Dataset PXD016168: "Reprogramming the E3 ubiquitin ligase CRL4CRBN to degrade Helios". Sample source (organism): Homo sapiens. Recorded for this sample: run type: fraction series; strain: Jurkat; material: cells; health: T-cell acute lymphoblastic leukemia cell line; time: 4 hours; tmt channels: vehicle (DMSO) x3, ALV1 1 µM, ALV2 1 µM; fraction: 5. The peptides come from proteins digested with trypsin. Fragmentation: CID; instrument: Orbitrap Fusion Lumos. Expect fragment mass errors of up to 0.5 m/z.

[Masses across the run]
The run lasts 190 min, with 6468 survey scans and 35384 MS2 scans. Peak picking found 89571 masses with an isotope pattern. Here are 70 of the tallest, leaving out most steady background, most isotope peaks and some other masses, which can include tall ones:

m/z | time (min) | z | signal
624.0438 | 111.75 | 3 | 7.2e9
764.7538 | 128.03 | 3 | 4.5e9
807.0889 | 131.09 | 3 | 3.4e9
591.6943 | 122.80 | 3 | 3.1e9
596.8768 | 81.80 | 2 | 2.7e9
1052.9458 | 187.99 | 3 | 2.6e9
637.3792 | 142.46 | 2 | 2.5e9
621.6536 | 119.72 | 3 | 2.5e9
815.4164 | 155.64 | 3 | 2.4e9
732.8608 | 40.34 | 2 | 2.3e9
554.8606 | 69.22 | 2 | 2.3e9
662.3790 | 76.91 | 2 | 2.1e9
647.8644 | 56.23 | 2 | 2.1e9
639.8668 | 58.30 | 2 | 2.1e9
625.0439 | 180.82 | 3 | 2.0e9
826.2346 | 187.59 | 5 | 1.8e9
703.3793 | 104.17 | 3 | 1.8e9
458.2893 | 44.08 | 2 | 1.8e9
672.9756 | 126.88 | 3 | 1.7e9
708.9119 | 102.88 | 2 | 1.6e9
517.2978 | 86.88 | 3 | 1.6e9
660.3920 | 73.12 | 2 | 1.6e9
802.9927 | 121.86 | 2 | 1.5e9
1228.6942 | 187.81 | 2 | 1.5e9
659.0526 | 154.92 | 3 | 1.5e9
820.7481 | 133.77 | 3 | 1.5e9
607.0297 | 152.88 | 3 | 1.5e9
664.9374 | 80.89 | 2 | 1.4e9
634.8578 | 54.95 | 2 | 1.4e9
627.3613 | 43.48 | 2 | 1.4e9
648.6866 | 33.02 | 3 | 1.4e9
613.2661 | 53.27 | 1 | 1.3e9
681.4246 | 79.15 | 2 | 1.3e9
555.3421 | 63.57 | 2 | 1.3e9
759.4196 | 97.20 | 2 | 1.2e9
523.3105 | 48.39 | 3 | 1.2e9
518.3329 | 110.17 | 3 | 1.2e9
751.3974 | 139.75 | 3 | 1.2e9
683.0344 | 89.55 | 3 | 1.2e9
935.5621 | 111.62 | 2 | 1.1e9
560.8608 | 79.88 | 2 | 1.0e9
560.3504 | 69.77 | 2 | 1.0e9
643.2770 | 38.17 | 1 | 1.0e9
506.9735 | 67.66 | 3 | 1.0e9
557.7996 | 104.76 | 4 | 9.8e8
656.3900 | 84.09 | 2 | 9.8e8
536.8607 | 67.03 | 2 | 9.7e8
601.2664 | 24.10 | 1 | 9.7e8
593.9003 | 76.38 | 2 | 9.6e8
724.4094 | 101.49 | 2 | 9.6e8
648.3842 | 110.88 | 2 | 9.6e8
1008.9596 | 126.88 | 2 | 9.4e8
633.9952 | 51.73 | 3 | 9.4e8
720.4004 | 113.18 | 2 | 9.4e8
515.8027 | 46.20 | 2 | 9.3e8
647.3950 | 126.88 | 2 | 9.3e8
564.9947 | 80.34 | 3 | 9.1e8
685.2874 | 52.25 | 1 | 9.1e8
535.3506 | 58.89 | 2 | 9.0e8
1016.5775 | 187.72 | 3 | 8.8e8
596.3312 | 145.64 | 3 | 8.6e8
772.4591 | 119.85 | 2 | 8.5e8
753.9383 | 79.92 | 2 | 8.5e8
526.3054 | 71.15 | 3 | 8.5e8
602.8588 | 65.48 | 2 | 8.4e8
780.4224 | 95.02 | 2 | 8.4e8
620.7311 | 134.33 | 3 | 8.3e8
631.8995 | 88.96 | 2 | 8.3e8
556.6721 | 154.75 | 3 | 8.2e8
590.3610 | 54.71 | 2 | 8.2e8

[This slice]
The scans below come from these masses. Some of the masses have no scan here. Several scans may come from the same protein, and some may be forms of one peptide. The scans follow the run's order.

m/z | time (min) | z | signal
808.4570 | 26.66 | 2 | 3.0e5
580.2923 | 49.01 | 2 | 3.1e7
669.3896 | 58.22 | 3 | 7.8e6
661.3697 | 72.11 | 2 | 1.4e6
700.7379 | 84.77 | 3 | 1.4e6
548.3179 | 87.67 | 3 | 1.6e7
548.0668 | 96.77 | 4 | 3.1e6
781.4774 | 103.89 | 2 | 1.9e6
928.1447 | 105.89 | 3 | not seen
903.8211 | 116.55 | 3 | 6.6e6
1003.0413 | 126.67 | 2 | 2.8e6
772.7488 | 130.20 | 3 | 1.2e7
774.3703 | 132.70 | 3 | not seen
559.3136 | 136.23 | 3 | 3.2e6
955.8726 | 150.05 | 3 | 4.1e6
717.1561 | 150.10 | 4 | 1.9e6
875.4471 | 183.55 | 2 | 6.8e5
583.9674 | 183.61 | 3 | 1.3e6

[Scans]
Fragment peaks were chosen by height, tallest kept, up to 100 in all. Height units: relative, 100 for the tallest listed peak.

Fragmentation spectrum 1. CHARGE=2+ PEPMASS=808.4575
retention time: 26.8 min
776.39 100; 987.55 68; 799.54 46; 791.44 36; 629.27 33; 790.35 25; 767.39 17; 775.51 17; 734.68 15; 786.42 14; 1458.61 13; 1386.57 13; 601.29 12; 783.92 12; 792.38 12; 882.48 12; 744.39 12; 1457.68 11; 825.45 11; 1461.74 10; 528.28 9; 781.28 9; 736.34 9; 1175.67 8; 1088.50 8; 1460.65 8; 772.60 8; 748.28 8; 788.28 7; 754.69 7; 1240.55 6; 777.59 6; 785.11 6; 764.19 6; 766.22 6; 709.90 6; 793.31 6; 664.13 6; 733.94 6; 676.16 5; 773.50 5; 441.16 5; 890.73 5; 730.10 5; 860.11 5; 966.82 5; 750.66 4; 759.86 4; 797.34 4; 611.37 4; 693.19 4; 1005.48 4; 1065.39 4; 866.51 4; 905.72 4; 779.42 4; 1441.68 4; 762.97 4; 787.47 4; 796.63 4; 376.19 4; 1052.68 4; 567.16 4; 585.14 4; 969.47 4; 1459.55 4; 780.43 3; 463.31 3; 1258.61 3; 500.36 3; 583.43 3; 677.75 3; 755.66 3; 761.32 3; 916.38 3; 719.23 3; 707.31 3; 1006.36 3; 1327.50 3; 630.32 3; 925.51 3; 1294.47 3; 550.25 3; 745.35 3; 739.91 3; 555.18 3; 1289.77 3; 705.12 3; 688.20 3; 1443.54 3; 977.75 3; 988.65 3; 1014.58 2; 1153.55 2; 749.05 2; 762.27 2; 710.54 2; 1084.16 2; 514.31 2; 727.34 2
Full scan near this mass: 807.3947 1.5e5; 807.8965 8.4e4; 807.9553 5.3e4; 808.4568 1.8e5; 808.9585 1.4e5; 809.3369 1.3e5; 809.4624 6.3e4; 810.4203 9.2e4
Possible sequences:
1. (tmt)-PNSTPVGPSSSK(tmt) - very high, 99%
From: Centrosomal protein of 85 kDa (CEP85, Q6P2H3)
Fragment assignments: 987.55 is y(8), 799.54 is p-H2O^2, 791.44 is y(6), 629.27 is b(4), 601.29 is a(4), 792.38 is y(6) M+1, 882.48 is b(7), 825.45 is b(6), 528.28 is b(3), 1175.67 is y(10), 1088.50 is y(9), 1240.55 is b(11), 441.16 is b(2), 611.37 is b(4)-H2O, 376.19 is y(1), 969.47 is y(8)-H2O, 463.31 is y(2), 500.36 is a(3), 630.32 is b(4) M+1, 550.25 is y(3), 1289.77 is y(11), 988.65 is y(8) M+1, 1153.55 is b(10)

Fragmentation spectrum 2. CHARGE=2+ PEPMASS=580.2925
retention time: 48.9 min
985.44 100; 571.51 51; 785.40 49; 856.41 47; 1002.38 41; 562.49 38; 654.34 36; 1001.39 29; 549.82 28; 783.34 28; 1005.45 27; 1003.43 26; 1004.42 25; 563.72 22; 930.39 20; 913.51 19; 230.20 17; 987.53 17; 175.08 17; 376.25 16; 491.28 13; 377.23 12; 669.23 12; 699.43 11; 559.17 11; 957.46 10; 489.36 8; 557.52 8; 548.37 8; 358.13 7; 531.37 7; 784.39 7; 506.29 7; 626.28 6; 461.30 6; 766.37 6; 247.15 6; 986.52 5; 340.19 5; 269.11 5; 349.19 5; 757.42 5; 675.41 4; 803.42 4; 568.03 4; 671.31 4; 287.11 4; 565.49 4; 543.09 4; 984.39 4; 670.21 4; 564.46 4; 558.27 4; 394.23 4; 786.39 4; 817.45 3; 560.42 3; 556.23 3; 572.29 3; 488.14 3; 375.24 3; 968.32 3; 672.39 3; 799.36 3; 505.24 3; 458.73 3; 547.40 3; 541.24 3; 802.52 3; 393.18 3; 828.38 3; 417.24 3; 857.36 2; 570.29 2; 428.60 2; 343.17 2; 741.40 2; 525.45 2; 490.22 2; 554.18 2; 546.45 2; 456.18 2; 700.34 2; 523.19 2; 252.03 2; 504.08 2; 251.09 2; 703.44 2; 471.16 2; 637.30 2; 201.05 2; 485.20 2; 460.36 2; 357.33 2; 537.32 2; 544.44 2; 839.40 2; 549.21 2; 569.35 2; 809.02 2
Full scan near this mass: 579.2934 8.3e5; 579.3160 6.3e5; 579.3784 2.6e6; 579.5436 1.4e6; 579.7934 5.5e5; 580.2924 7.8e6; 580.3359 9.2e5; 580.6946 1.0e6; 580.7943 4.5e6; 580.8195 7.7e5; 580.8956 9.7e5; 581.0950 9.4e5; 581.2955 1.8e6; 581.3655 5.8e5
Possible sequences:
1. (tmt)-FNYMAER - very high, 99%
From: SH2/SH3 adapter protein NCK1 (NCK1, P16333)
Fragment assignments: 985.44 is b(6), 571.51 is p-H2O^2, 785.40 is b(4), 856.41 is b(5), 654.34 is b(3), 783.34 is y(6), 175.08 is y(1), 491.28 is b(2), 377.23 is b(1), 669.23 is y(5), 957.46 is a(6), 358.13 is y(3)-NH3, 784.39 is y(6) M+1, 506.29 is y(4), 626.28 is a(3), 986.52 is b(6) M+1, 349.19 is a(1), 757.42 is a(4), 287.11 is y(2)-NH3, 670.21 is y(5) M+1, 786.39 is b(4) M+1, 375.24 is y(3), 857.36 is b(5) M+1, 637.30 is b(3)-NH3, 839.40 is b(5)-NH3

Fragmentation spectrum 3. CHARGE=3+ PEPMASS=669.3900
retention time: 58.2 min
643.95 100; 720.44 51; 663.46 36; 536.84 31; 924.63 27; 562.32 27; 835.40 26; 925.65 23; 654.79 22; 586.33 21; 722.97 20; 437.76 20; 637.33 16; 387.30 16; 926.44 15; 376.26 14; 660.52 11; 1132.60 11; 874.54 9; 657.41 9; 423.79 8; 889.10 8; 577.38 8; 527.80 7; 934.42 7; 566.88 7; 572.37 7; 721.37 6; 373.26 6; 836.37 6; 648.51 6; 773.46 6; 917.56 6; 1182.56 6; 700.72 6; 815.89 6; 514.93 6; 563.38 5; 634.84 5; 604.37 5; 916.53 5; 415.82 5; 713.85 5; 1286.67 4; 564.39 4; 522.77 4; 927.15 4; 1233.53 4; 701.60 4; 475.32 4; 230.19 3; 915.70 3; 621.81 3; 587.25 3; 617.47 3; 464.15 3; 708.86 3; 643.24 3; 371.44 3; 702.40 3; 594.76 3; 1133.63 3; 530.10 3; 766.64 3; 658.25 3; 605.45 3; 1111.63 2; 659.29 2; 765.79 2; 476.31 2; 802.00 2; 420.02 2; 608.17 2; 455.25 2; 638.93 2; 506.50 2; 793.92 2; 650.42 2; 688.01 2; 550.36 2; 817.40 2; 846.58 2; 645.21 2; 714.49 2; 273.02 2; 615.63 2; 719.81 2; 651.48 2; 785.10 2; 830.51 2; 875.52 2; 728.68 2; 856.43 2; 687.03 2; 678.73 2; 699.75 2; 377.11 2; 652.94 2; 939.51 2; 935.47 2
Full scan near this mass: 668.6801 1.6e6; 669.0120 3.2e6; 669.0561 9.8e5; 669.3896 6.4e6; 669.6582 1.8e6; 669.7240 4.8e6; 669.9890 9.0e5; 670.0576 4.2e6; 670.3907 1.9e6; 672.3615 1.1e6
Possible sequences:
1. (tmt)-K(tmt)GETPTVDGTWK(tmt) - very high, 99%
From: Interferon-stimulated 20 kDa exonuclease-like 2 (ISG20L2, Q9H9L3)
Fragment assignments: 643.95 is b(8)^2, 720.44 is y(4), 536.84 is b(6)^2, 562.32 is y(2), 835.40 is y(5), 586.33 is b(7)^2, 722.97 is b(10)^2, 437.76 is b(4)^2, 387.30 is b(3)^2, 376.26 is y(1), 1132.60 is y(8), 874.54 is b(4), 934.42 is y(6), 566.88 is y(8)^2, 721.37 is y(4) M+1, 836.37 is y(5) M+1, 773.46 is b(3), 815.89 is b(11)^2, 563.38 is y(2) M+1, 1286.67 is b(8), 617.47 is y(9)^2, 1133.63 is y(8) M+1, 817.40 is y(5)-H2O, 875.52 is b(4) M+1, 377.11 is y(1) M+1, 935.47 is y(6) M+1

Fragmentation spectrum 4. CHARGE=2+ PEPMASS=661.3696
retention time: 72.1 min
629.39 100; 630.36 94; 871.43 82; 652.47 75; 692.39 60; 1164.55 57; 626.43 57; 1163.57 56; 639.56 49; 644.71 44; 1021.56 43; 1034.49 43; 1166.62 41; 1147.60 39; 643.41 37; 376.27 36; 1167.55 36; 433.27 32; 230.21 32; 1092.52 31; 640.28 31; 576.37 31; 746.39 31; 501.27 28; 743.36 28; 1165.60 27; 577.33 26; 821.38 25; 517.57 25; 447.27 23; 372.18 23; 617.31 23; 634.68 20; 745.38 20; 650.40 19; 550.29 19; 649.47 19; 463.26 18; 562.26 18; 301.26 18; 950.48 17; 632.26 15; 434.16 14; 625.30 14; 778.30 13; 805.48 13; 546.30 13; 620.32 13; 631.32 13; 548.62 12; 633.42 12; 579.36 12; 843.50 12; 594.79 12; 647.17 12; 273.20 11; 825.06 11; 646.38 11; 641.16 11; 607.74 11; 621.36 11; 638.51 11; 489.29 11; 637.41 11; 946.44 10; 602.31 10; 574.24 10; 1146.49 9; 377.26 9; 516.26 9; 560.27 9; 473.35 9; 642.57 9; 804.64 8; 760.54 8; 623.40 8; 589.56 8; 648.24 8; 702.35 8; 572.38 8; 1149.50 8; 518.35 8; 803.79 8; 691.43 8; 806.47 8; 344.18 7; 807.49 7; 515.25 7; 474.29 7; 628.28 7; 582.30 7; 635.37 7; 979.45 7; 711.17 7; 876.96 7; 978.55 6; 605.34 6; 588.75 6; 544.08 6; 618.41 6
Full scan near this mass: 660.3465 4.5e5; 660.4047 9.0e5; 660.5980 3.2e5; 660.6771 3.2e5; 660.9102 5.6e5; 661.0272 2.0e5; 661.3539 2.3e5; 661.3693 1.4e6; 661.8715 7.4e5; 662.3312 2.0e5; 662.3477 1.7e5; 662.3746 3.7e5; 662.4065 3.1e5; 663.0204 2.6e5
Possible sequences:
1. (tmt)-AAEELQYLR - very high, 99%
From: Sorting nexin-13 (SNX13, Q9Y5W8)
Fragment assignments: 871.43 is b(6), 652.47 is p-H2O^2, 692.39 is y(5), 1021.56 is y(8), 1034.49 is b(7), 1147.60 is b(8), 433.27 is y(3)-H2O, 501.27 is b(3), 743.36 is b(5), 821.38 is y(6), 372.18 is b(2), 562.26 is y(4)-NH3, 301.26 is b(1), 950.48 is y(7), 579.36 is y(4), 843.50 is a(6), 273.20 is a(1), 602.31 is a(4), 473.35 is a(3), 344.18 is a(2)

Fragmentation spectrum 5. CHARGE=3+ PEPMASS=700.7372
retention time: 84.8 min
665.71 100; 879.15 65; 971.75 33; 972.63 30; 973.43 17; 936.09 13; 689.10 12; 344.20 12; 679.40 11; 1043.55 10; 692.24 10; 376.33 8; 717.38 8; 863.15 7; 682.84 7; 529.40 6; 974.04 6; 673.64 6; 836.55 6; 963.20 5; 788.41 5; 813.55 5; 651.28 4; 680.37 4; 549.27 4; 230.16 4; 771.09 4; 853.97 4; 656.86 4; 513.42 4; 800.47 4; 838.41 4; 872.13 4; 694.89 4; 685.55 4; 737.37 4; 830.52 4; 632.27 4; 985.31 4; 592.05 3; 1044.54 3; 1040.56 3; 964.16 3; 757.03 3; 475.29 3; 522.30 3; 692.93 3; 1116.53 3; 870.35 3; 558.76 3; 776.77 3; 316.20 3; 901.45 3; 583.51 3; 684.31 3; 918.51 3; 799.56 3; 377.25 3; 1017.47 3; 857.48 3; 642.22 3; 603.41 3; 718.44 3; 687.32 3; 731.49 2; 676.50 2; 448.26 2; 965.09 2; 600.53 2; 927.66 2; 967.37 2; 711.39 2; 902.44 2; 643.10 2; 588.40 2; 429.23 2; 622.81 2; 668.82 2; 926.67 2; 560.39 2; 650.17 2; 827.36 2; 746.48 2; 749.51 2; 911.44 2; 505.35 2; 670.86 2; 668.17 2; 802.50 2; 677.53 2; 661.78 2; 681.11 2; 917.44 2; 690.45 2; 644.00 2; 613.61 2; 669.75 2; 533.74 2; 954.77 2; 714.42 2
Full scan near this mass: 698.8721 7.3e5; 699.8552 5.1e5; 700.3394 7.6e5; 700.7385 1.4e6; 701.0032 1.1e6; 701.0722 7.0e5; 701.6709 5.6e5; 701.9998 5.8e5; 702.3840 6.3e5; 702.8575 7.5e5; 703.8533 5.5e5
Possible sequences:
1. (tmt)-NPFEAIRPGSAQQVK(tmt) - very high, 99%
From: Claspin (CLSPN, Q9HAW4)
Fragment assignments: 879.15 is y(14)^2, 344.20 is b(1), 1043.55 is y(8), 692.24 is y(11)^2, 376.33 is y(1), 717.38 is b(4), 788.41 is b(5), 656.86 is y(10)^2, 830.52 is y(13)^2, 1044.54 is y(8) M+1, 757.03 is y(12)^2, 475.29 is y(2), 522.30 is y(8)^2, 316.20 is a(1), 901.45 is b(6), 377.25 is y(1) M+1, 603.41 is y(3), 718.44 is b(4) M+1, 731.49 is y(4), 588.40 is b(3), 802.50 is y(5)

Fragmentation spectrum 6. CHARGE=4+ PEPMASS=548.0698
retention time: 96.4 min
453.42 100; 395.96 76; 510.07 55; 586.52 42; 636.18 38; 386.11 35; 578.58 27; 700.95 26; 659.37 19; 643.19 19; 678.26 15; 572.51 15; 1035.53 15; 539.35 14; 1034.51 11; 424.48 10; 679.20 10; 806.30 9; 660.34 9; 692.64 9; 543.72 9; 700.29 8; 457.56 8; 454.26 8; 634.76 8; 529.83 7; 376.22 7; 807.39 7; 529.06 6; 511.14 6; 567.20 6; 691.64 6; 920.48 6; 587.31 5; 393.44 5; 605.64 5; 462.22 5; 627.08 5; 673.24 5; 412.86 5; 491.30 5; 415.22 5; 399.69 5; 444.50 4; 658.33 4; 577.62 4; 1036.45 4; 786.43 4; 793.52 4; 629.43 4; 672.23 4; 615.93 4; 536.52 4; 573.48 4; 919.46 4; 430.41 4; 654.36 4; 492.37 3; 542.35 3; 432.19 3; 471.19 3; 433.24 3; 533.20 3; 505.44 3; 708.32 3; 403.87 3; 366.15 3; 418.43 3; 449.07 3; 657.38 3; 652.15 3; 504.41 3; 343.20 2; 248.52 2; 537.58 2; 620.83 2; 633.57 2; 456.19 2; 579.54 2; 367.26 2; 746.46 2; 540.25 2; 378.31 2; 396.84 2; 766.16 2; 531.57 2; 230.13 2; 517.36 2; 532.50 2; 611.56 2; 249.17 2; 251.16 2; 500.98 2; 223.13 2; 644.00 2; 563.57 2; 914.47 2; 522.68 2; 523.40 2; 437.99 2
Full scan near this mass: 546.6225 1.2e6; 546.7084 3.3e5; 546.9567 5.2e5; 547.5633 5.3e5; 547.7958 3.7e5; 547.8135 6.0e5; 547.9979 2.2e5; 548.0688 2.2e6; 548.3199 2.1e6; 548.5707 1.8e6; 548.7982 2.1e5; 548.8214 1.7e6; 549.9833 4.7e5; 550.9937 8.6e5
Possible sequences:
1. (tmt)-DSINFLDHIN(deam)GK(tmt)K(tmt) - very high, 98%
From: Zinc finger matrin-type protein 2 (ZMAT2, Q96NC0)
Fragment assignments: 453.42 is y(4)^2, 395.96 is y(3)^2, 510.07 is y(5)^2, 586.52 is b(8)^2, 636.18 is y(7)^2, 386.11 is y(6)^3, 578.58 is y(6)^2, 659.37 is b(4), 643.19 is b(9)^2, 1034.51 is b(7), 424.48 is y(7)^3, 806.30 is b(5), 660.34 is b(4) M+1, 692.64 is y(8)^2, 543.72 is p-H2O^4, 700.29 is b(10)^2, 376.22 is y(1), 919.46 is b(6), 432.19 is b(2)

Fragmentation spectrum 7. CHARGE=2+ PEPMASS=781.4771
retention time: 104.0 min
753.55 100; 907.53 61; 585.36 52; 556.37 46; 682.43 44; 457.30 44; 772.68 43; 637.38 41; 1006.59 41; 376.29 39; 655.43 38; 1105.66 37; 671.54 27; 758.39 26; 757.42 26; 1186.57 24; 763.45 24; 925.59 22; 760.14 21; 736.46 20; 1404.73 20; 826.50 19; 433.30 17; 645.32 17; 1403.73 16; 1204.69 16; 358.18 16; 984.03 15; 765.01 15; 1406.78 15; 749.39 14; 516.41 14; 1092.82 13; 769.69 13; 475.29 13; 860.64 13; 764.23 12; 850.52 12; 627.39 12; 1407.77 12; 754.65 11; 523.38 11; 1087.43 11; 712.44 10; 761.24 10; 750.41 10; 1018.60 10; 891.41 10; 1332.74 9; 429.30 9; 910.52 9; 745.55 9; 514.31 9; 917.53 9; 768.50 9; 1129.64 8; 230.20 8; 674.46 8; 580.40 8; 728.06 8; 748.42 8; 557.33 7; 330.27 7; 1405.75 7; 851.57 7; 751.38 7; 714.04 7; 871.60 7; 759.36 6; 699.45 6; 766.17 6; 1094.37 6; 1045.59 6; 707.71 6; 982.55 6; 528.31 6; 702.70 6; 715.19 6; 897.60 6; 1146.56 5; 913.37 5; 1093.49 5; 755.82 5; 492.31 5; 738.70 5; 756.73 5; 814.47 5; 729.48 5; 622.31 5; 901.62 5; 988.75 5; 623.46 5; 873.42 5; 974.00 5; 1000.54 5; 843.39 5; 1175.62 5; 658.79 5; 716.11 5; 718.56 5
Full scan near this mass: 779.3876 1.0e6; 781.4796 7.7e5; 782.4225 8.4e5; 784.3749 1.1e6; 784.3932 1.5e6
Possible sequences:
1. (tmt)-GAVVVGNVGFGK(tmt) - very high, 99%
From: Protein TANC1 (TANC1, Q9C0D5)
Fragment assignments: 907.53 is y(7), 556.37 is b(4), 457.30 is b(3), 772.68 is p-H2O^2, 637.38 is y(4), 1006.59 is y(8), 376.29 is y(1), 655.43 is b(5), 1105.66 is y(9), 1186.57 is b(11), 925.59 is b(8), 736.46 is y(5), 826.50 is b(7), 433.30 is y(2), 1204.69 is y(10), 358.18 is b(2), 850.52 is y(6), 627.39 is a(5), 712.44 is b(6), 429.30 is a(3), 1129.64 is b(10), 580.40 is y(3), 557.33 is b(4) M+1, 330.27 is a(2), 851.57 is y(6) M+1, 982.55 is b(9), 528.31 is a(4), 897.60 is a(8)

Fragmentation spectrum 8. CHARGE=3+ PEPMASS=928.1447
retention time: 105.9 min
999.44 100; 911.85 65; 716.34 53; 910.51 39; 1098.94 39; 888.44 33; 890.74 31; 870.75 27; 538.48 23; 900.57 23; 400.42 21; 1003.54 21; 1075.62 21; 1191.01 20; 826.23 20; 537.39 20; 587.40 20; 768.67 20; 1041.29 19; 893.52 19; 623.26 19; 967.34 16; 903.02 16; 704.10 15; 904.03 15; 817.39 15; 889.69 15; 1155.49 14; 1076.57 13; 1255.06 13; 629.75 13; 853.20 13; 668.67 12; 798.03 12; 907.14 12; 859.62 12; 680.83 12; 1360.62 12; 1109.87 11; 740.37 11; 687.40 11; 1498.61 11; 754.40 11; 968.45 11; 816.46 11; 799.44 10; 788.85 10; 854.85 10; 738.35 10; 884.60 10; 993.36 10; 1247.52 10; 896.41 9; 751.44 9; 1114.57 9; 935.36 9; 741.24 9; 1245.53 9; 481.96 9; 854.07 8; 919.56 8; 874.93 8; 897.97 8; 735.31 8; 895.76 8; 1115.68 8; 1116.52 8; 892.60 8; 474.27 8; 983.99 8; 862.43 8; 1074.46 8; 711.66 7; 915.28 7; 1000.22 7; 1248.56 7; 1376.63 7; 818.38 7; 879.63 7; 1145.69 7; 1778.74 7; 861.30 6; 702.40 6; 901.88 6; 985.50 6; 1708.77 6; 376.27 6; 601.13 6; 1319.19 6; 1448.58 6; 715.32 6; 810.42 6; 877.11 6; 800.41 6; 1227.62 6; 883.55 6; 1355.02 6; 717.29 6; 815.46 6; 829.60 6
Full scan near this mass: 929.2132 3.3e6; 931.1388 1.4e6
Possible sequences: none found

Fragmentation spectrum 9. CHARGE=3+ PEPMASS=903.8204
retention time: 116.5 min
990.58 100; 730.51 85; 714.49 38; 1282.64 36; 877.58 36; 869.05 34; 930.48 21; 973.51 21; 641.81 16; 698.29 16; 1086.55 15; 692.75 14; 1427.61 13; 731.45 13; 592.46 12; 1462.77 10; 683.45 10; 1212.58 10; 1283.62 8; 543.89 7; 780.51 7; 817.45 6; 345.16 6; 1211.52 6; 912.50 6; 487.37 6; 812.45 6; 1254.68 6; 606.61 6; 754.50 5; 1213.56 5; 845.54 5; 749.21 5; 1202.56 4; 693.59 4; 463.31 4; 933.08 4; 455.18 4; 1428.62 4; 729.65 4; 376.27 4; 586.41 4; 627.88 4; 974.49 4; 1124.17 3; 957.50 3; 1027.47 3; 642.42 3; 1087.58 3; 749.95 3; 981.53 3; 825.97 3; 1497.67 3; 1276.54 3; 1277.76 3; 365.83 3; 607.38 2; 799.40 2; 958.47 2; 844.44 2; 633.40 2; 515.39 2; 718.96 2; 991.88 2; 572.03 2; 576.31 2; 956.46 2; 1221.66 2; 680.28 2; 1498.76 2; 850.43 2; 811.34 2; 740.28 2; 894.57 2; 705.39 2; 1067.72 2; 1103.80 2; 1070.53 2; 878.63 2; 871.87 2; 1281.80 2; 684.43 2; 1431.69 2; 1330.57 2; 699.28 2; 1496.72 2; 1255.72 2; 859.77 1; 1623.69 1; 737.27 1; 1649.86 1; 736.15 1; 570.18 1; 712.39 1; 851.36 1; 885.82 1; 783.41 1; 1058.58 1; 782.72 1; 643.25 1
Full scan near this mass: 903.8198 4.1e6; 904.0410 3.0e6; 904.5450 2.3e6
Possible sequences:
1. (tmt)-RESELELPVPGAGGDGADPGLSK(tmt) - very high, 99%
From: Isoform 6 of RNA binding protein fox-1 homolog 2 (RBFOX2, O43251-6)
Fragment assignments: 730.51 is y(5), 714.49 is y(14)^2, 1282.64 is b(9), 869.05 is y(17)^2 or b(15)^2, 973.51 is y(8) or b(6), 641.81 is b(9)^2, 1086.55 is b(7), 1427.61 is y(14), 592.46 is b(8)^2, 1283.62 is b(9) M+1, 543.89 is b(7)^2, 812.45 is y(16)^2, 1254.68 is a(9), 754.50 is b(12)^2, 845.54 is y(6), 1202.56 is y(11), 463.31 is y(2), 933.08 is b(17)^2, 1428.62 is y(14) M+1, 376.27 is y(1), 1124.17 is b(21)^2, 1087.58 is b(7) M+1, 365.83 is y(5)^2, 844.44 is b(5), 633.40 is y(4), 515.39 is b(2), 718.96 is b(11)^2, 576.31 is y(3)

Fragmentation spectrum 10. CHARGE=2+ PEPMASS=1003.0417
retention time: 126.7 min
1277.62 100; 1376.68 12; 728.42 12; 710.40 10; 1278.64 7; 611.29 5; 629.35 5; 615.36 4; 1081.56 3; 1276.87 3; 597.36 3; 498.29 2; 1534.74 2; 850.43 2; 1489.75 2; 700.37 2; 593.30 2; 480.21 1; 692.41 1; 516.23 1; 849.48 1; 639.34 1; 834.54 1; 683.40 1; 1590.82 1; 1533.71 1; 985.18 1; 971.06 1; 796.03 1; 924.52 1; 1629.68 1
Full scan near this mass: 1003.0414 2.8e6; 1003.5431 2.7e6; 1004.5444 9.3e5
Possible sequences:
1. LSDVTLVPVSC(cam)SELEK(tmt) - high, 90%
From: Putative hydrolase DDAH2 (DDAH2, O95865)
Fragment assignments: 1277.62 is y(9), 1376.68 is y(10), 728.42 is b(7), 710.40 is b(7)-H2O, 1278.64 is y(9) M+1, 611.29 is b(6)-H2O, 629.35 is b(6), 1081.56 is y(7), 498.29 is b(5)-H2O, 516.23 is b(5), 834.54 is y(5), 924.52 is b(9)

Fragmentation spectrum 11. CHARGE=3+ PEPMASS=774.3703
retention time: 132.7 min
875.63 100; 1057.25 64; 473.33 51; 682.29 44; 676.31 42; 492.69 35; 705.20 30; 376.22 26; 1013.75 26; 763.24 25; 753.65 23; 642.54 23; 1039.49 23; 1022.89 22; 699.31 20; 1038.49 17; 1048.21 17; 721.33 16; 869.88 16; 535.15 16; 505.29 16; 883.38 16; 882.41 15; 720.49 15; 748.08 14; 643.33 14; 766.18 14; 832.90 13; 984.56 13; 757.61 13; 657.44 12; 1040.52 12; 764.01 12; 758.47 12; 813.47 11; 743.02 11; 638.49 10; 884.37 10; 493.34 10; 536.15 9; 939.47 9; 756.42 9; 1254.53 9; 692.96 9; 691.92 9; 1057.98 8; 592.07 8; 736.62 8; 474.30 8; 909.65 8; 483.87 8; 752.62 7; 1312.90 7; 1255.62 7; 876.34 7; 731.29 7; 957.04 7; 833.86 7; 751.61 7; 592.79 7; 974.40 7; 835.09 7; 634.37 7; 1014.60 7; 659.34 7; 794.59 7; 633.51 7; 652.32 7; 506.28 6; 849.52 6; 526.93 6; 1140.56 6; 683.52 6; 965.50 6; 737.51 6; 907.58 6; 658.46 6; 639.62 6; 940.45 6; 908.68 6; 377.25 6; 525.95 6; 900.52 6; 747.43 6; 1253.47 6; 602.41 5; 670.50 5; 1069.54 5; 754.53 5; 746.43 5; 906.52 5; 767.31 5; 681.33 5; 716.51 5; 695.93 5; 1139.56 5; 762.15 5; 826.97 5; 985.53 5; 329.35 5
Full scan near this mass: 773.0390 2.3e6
Possible sequences: no reliable match

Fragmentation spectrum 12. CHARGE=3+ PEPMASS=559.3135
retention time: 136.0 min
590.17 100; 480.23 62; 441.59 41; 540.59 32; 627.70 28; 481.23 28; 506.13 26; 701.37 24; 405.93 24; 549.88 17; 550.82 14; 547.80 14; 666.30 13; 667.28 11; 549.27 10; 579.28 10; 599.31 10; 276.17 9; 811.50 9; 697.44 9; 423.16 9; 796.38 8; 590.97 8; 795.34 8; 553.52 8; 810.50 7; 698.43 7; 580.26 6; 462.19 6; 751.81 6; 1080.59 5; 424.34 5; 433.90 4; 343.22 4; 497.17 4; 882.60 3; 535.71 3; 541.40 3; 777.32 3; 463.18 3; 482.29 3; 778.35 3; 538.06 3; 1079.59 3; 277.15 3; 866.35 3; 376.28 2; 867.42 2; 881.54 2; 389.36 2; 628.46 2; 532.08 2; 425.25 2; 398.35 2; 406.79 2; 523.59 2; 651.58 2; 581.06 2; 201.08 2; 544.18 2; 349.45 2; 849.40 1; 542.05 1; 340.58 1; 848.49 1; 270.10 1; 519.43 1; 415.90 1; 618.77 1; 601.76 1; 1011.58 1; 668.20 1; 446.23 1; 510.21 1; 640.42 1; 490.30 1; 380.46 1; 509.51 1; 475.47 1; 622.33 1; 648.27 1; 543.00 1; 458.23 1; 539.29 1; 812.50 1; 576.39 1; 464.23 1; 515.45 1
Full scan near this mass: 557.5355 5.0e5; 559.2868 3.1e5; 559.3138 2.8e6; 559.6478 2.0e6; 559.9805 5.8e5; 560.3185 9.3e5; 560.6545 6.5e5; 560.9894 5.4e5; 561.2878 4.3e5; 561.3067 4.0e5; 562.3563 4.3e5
Possible sequences:
1. (tmt)-LPLSGLAESVGM(ox)TR - very high, 99%
From: Centrosomal protein of 85 kDa (CEP85, Q6P2H3)
Fragment assignments: 590.17 is b(10)-H2O^2, 480.23 is y(4), 441.59 is b(7)^2, 540.59 is b(9)-H2O^2, 627.70 is b(11)^2, 506.13 is b(8)^2, 701.37 is b(12)^2, 405.93 is b(6)^2, 666.30 is y(6), 549.27 is b(9)^2, 579.28 is y(5), 599.31 is b(10)^2, 276.17 is y(2), 697.44 is b(5), 423.16 is y(3), 795.34 is y(7), 810.50 is b(6), 462.19 is y(4)-H2O, 433.90 is y(8)^2, 343.22 is b(1), 777.32 is y(7)-H2O, 1079.59 is b(9)-H2O, 866.35 is y(8), 881.54 is b(7)

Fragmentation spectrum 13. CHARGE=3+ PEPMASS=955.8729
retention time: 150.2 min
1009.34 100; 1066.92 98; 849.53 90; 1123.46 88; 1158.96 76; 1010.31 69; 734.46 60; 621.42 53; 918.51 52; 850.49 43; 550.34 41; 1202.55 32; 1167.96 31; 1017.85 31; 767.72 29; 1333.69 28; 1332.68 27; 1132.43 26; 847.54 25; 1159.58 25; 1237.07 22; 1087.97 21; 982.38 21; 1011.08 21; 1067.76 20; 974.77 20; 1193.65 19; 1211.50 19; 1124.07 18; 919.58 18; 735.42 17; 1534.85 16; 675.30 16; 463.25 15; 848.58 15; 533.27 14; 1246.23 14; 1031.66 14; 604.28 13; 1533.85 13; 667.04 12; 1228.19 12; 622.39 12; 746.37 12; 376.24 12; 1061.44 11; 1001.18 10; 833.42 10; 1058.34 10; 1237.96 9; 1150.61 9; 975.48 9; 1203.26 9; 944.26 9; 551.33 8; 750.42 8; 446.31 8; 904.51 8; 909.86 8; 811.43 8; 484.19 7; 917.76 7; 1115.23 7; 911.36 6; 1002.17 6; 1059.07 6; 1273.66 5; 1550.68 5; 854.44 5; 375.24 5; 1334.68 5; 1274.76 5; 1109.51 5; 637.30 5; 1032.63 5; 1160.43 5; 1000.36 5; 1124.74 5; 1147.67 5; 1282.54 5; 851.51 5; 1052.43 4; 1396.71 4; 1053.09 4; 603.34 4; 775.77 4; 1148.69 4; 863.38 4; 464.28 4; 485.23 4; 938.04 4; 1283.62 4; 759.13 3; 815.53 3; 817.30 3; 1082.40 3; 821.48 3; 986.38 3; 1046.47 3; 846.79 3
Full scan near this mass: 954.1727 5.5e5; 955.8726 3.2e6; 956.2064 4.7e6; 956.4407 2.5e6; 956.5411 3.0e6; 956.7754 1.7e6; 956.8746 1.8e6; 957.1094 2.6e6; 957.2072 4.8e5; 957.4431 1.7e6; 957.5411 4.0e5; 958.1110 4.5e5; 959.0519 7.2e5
Possible sequences:
1. (tmt)-HAAQLVPSNGQPYNQLAILASSK(tmt) - very high, 99%
From: Nonsense-mediated mRNA decay factor SMG7 (SMG7, Q92540)
Fragment assignments: 1009.34 is y(17)^2, 1066.92 is b(18)^2, 849.53 is b(6), 1123.46 is b(19)^2, 1158.96 is b(20)^2, 734.46 is y(5), 621.42 is y(4), 918.51 is y(7), 850.49 is b(6) M+1, 550.34 is y(3), 1202.55 is b(21)^2, 767.72 is y(12)^2, 1333.69 is b(11) M+1, 1332.68 is b(11), 847.54 is y(6), 1159.58 is y(9), 974.77 is b(16)^2, 919.58 is y(7) M+1, 735.42 is y(5) M+1, 463.25 is y(2), 848.58 is y(6) M+1, 533.27 is y(3)-NH3, 1031.66 is y(8), 1533.85 is y(12), 667.04 is b(11)^2, 622.39 is y(4) M+1, 376.24 is y(1), 1001.18 is b(17)-H2O^2, 551.33 is y(3) M+1, 750.42 is b(5), 446.31 is y(2)-NH3, 1115.23 is y(19)^2, 1273.66 is y(10), 1274.76 is y(10) M+1, 1032.63 is y(8) M+1, 1160.43 is y(9) M+1, 1147.67 is b(9), 1148.69 is b(9) M+1, 464.28 is y(2) M+1, 821.48 is a(6)

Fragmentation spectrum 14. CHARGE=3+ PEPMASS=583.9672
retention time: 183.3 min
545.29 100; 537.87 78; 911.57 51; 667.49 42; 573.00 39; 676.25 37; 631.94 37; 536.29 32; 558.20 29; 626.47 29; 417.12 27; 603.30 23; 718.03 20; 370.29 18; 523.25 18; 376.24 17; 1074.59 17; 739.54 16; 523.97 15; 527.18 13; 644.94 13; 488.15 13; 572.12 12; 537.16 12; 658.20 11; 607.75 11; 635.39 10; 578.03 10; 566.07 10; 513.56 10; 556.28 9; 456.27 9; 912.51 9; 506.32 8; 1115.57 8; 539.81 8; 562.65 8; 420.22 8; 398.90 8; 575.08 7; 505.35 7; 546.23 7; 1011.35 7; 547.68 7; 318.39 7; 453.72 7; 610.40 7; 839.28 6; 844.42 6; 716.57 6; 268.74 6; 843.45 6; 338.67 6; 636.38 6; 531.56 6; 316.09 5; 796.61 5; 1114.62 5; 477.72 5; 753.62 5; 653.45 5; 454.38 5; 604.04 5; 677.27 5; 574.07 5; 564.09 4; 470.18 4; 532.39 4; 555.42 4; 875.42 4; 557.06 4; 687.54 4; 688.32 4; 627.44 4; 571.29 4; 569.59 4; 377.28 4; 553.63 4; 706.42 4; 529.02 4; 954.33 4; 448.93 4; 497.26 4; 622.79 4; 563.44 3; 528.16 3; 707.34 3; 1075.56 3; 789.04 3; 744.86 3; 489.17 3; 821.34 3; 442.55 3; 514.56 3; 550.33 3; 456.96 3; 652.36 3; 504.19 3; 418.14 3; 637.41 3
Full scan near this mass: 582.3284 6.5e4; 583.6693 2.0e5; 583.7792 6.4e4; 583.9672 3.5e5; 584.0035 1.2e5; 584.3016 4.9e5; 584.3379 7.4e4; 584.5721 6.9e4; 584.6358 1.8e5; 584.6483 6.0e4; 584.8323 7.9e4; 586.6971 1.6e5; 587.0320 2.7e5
Possible sequences:
1. (tmt)-VILALGDYMGATC(cam)H - very high, 99%
From: Eukaryotic initiation factor 4A-II (EIF4A2, Q14240)
Fragment assignments: 545.29 is y(5), 537.87 is b(8)^2, 911.57 is b(7), 667.49 is b(11)^2, 676.25 is y(6), 631.94 is b(10)^2, 626.47 is b(4), 417.12 is y(3), 603.30 is b(9)^2, 718.03 is b(12)^2, 370.29 is b(5)^2, 1074.59 is b(8), 739.54 is b(5), 527.18 is y(5)-H2O, 488.15 is y(4), 658.20 is y(6)-H2O, 578.03 is p-H2O^3, 456.27 is b(7)^2, 912.51 is b(7) M+1, 506.32 is y(9)^2, 420.22 is y(7)^2, 546.23 is y(5) M+1, 1011.35 is y(9), 839.28 is y(7), 316.09 is y(2), 796.61 is b(6), 477.72 is y(8)^2, 677.27 is y(6) M+1, 470.18 is y(4)-H2O, 555.42 is b(3), 627.44 is b(4) M+1, 954.33 is y(8), 528.16 is y(5)-H2O M+1, 1075.56 is b(8) M+1, 489.17 is y(4) M+1, 418.14 is y(3) M+1

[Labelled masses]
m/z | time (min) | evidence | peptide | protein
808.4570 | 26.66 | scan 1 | (tmt)-PNSTPVGPSSSK(tmt) | CEP85
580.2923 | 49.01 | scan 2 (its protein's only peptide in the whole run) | (tmt)-FNYMAER | NCK1 (rests on one peptide)
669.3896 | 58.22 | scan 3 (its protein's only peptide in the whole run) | (tmt)-K(tmt)GETPTVDGTWK(tmt) | ISG20L2 (rests on one peptide)
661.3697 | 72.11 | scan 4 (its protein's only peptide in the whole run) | (tmt)-AAEELQYLR | SNX13 (rests on one peptide)
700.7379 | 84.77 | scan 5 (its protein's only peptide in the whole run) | (tmt)-NPFEAIRPGSAQQVK(tmt) | CLSPN (rests on one peptide)
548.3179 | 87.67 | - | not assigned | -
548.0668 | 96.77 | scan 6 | (tmt)-DSINFLDHIN(deam)GK(tmt)K(tmt) | ZMAT2
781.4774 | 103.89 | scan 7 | (tmt)-GAVVVGNVGFGK(tmt) | TANC1
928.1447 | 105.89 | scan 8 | not assigned | -
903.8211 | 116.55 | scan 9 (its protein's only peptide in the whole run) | (tmt)-RESELELPVPGAGGDGADPGLSK(tmt) | RBFOX2 (rests on one peptide)
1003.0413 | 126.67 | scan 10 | LSDVTLVPVSC(cam)SELEK(tmt) | DDAH2
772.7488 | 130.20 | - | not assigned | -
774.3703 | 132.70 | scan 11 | not assigned | -
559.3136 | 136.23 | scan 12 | (tmt)-LPLSGLAESVGM(ox)TR | CEP85
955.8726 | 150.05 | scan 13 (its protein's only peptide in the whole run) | (tmt)-HAAQLVPSNGQPYNQLAILASSK(tmt) | SMG7 (rests on one peptide)
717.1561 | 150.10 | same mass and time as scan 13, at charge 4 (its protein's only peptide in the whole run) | (tmt)-HAAQLVPSNGQPYNQLAILASSK(tmt) | SMG7 (rests on one peptide)
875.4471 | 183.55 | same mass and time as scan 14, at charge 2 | (tmt)-VILALGDYMGATC(cam)H | EIF4A2
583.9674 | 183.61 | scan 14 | (tmt)-VILALGDYMGATC(cam)H | EIF4A2

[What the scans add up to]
- Scans 1 and 12: 2 peptides of Centrosomal protein of 85 kDa (CEP85, Q6P2H3). These scans cover residues 106-131 of its 762 residues.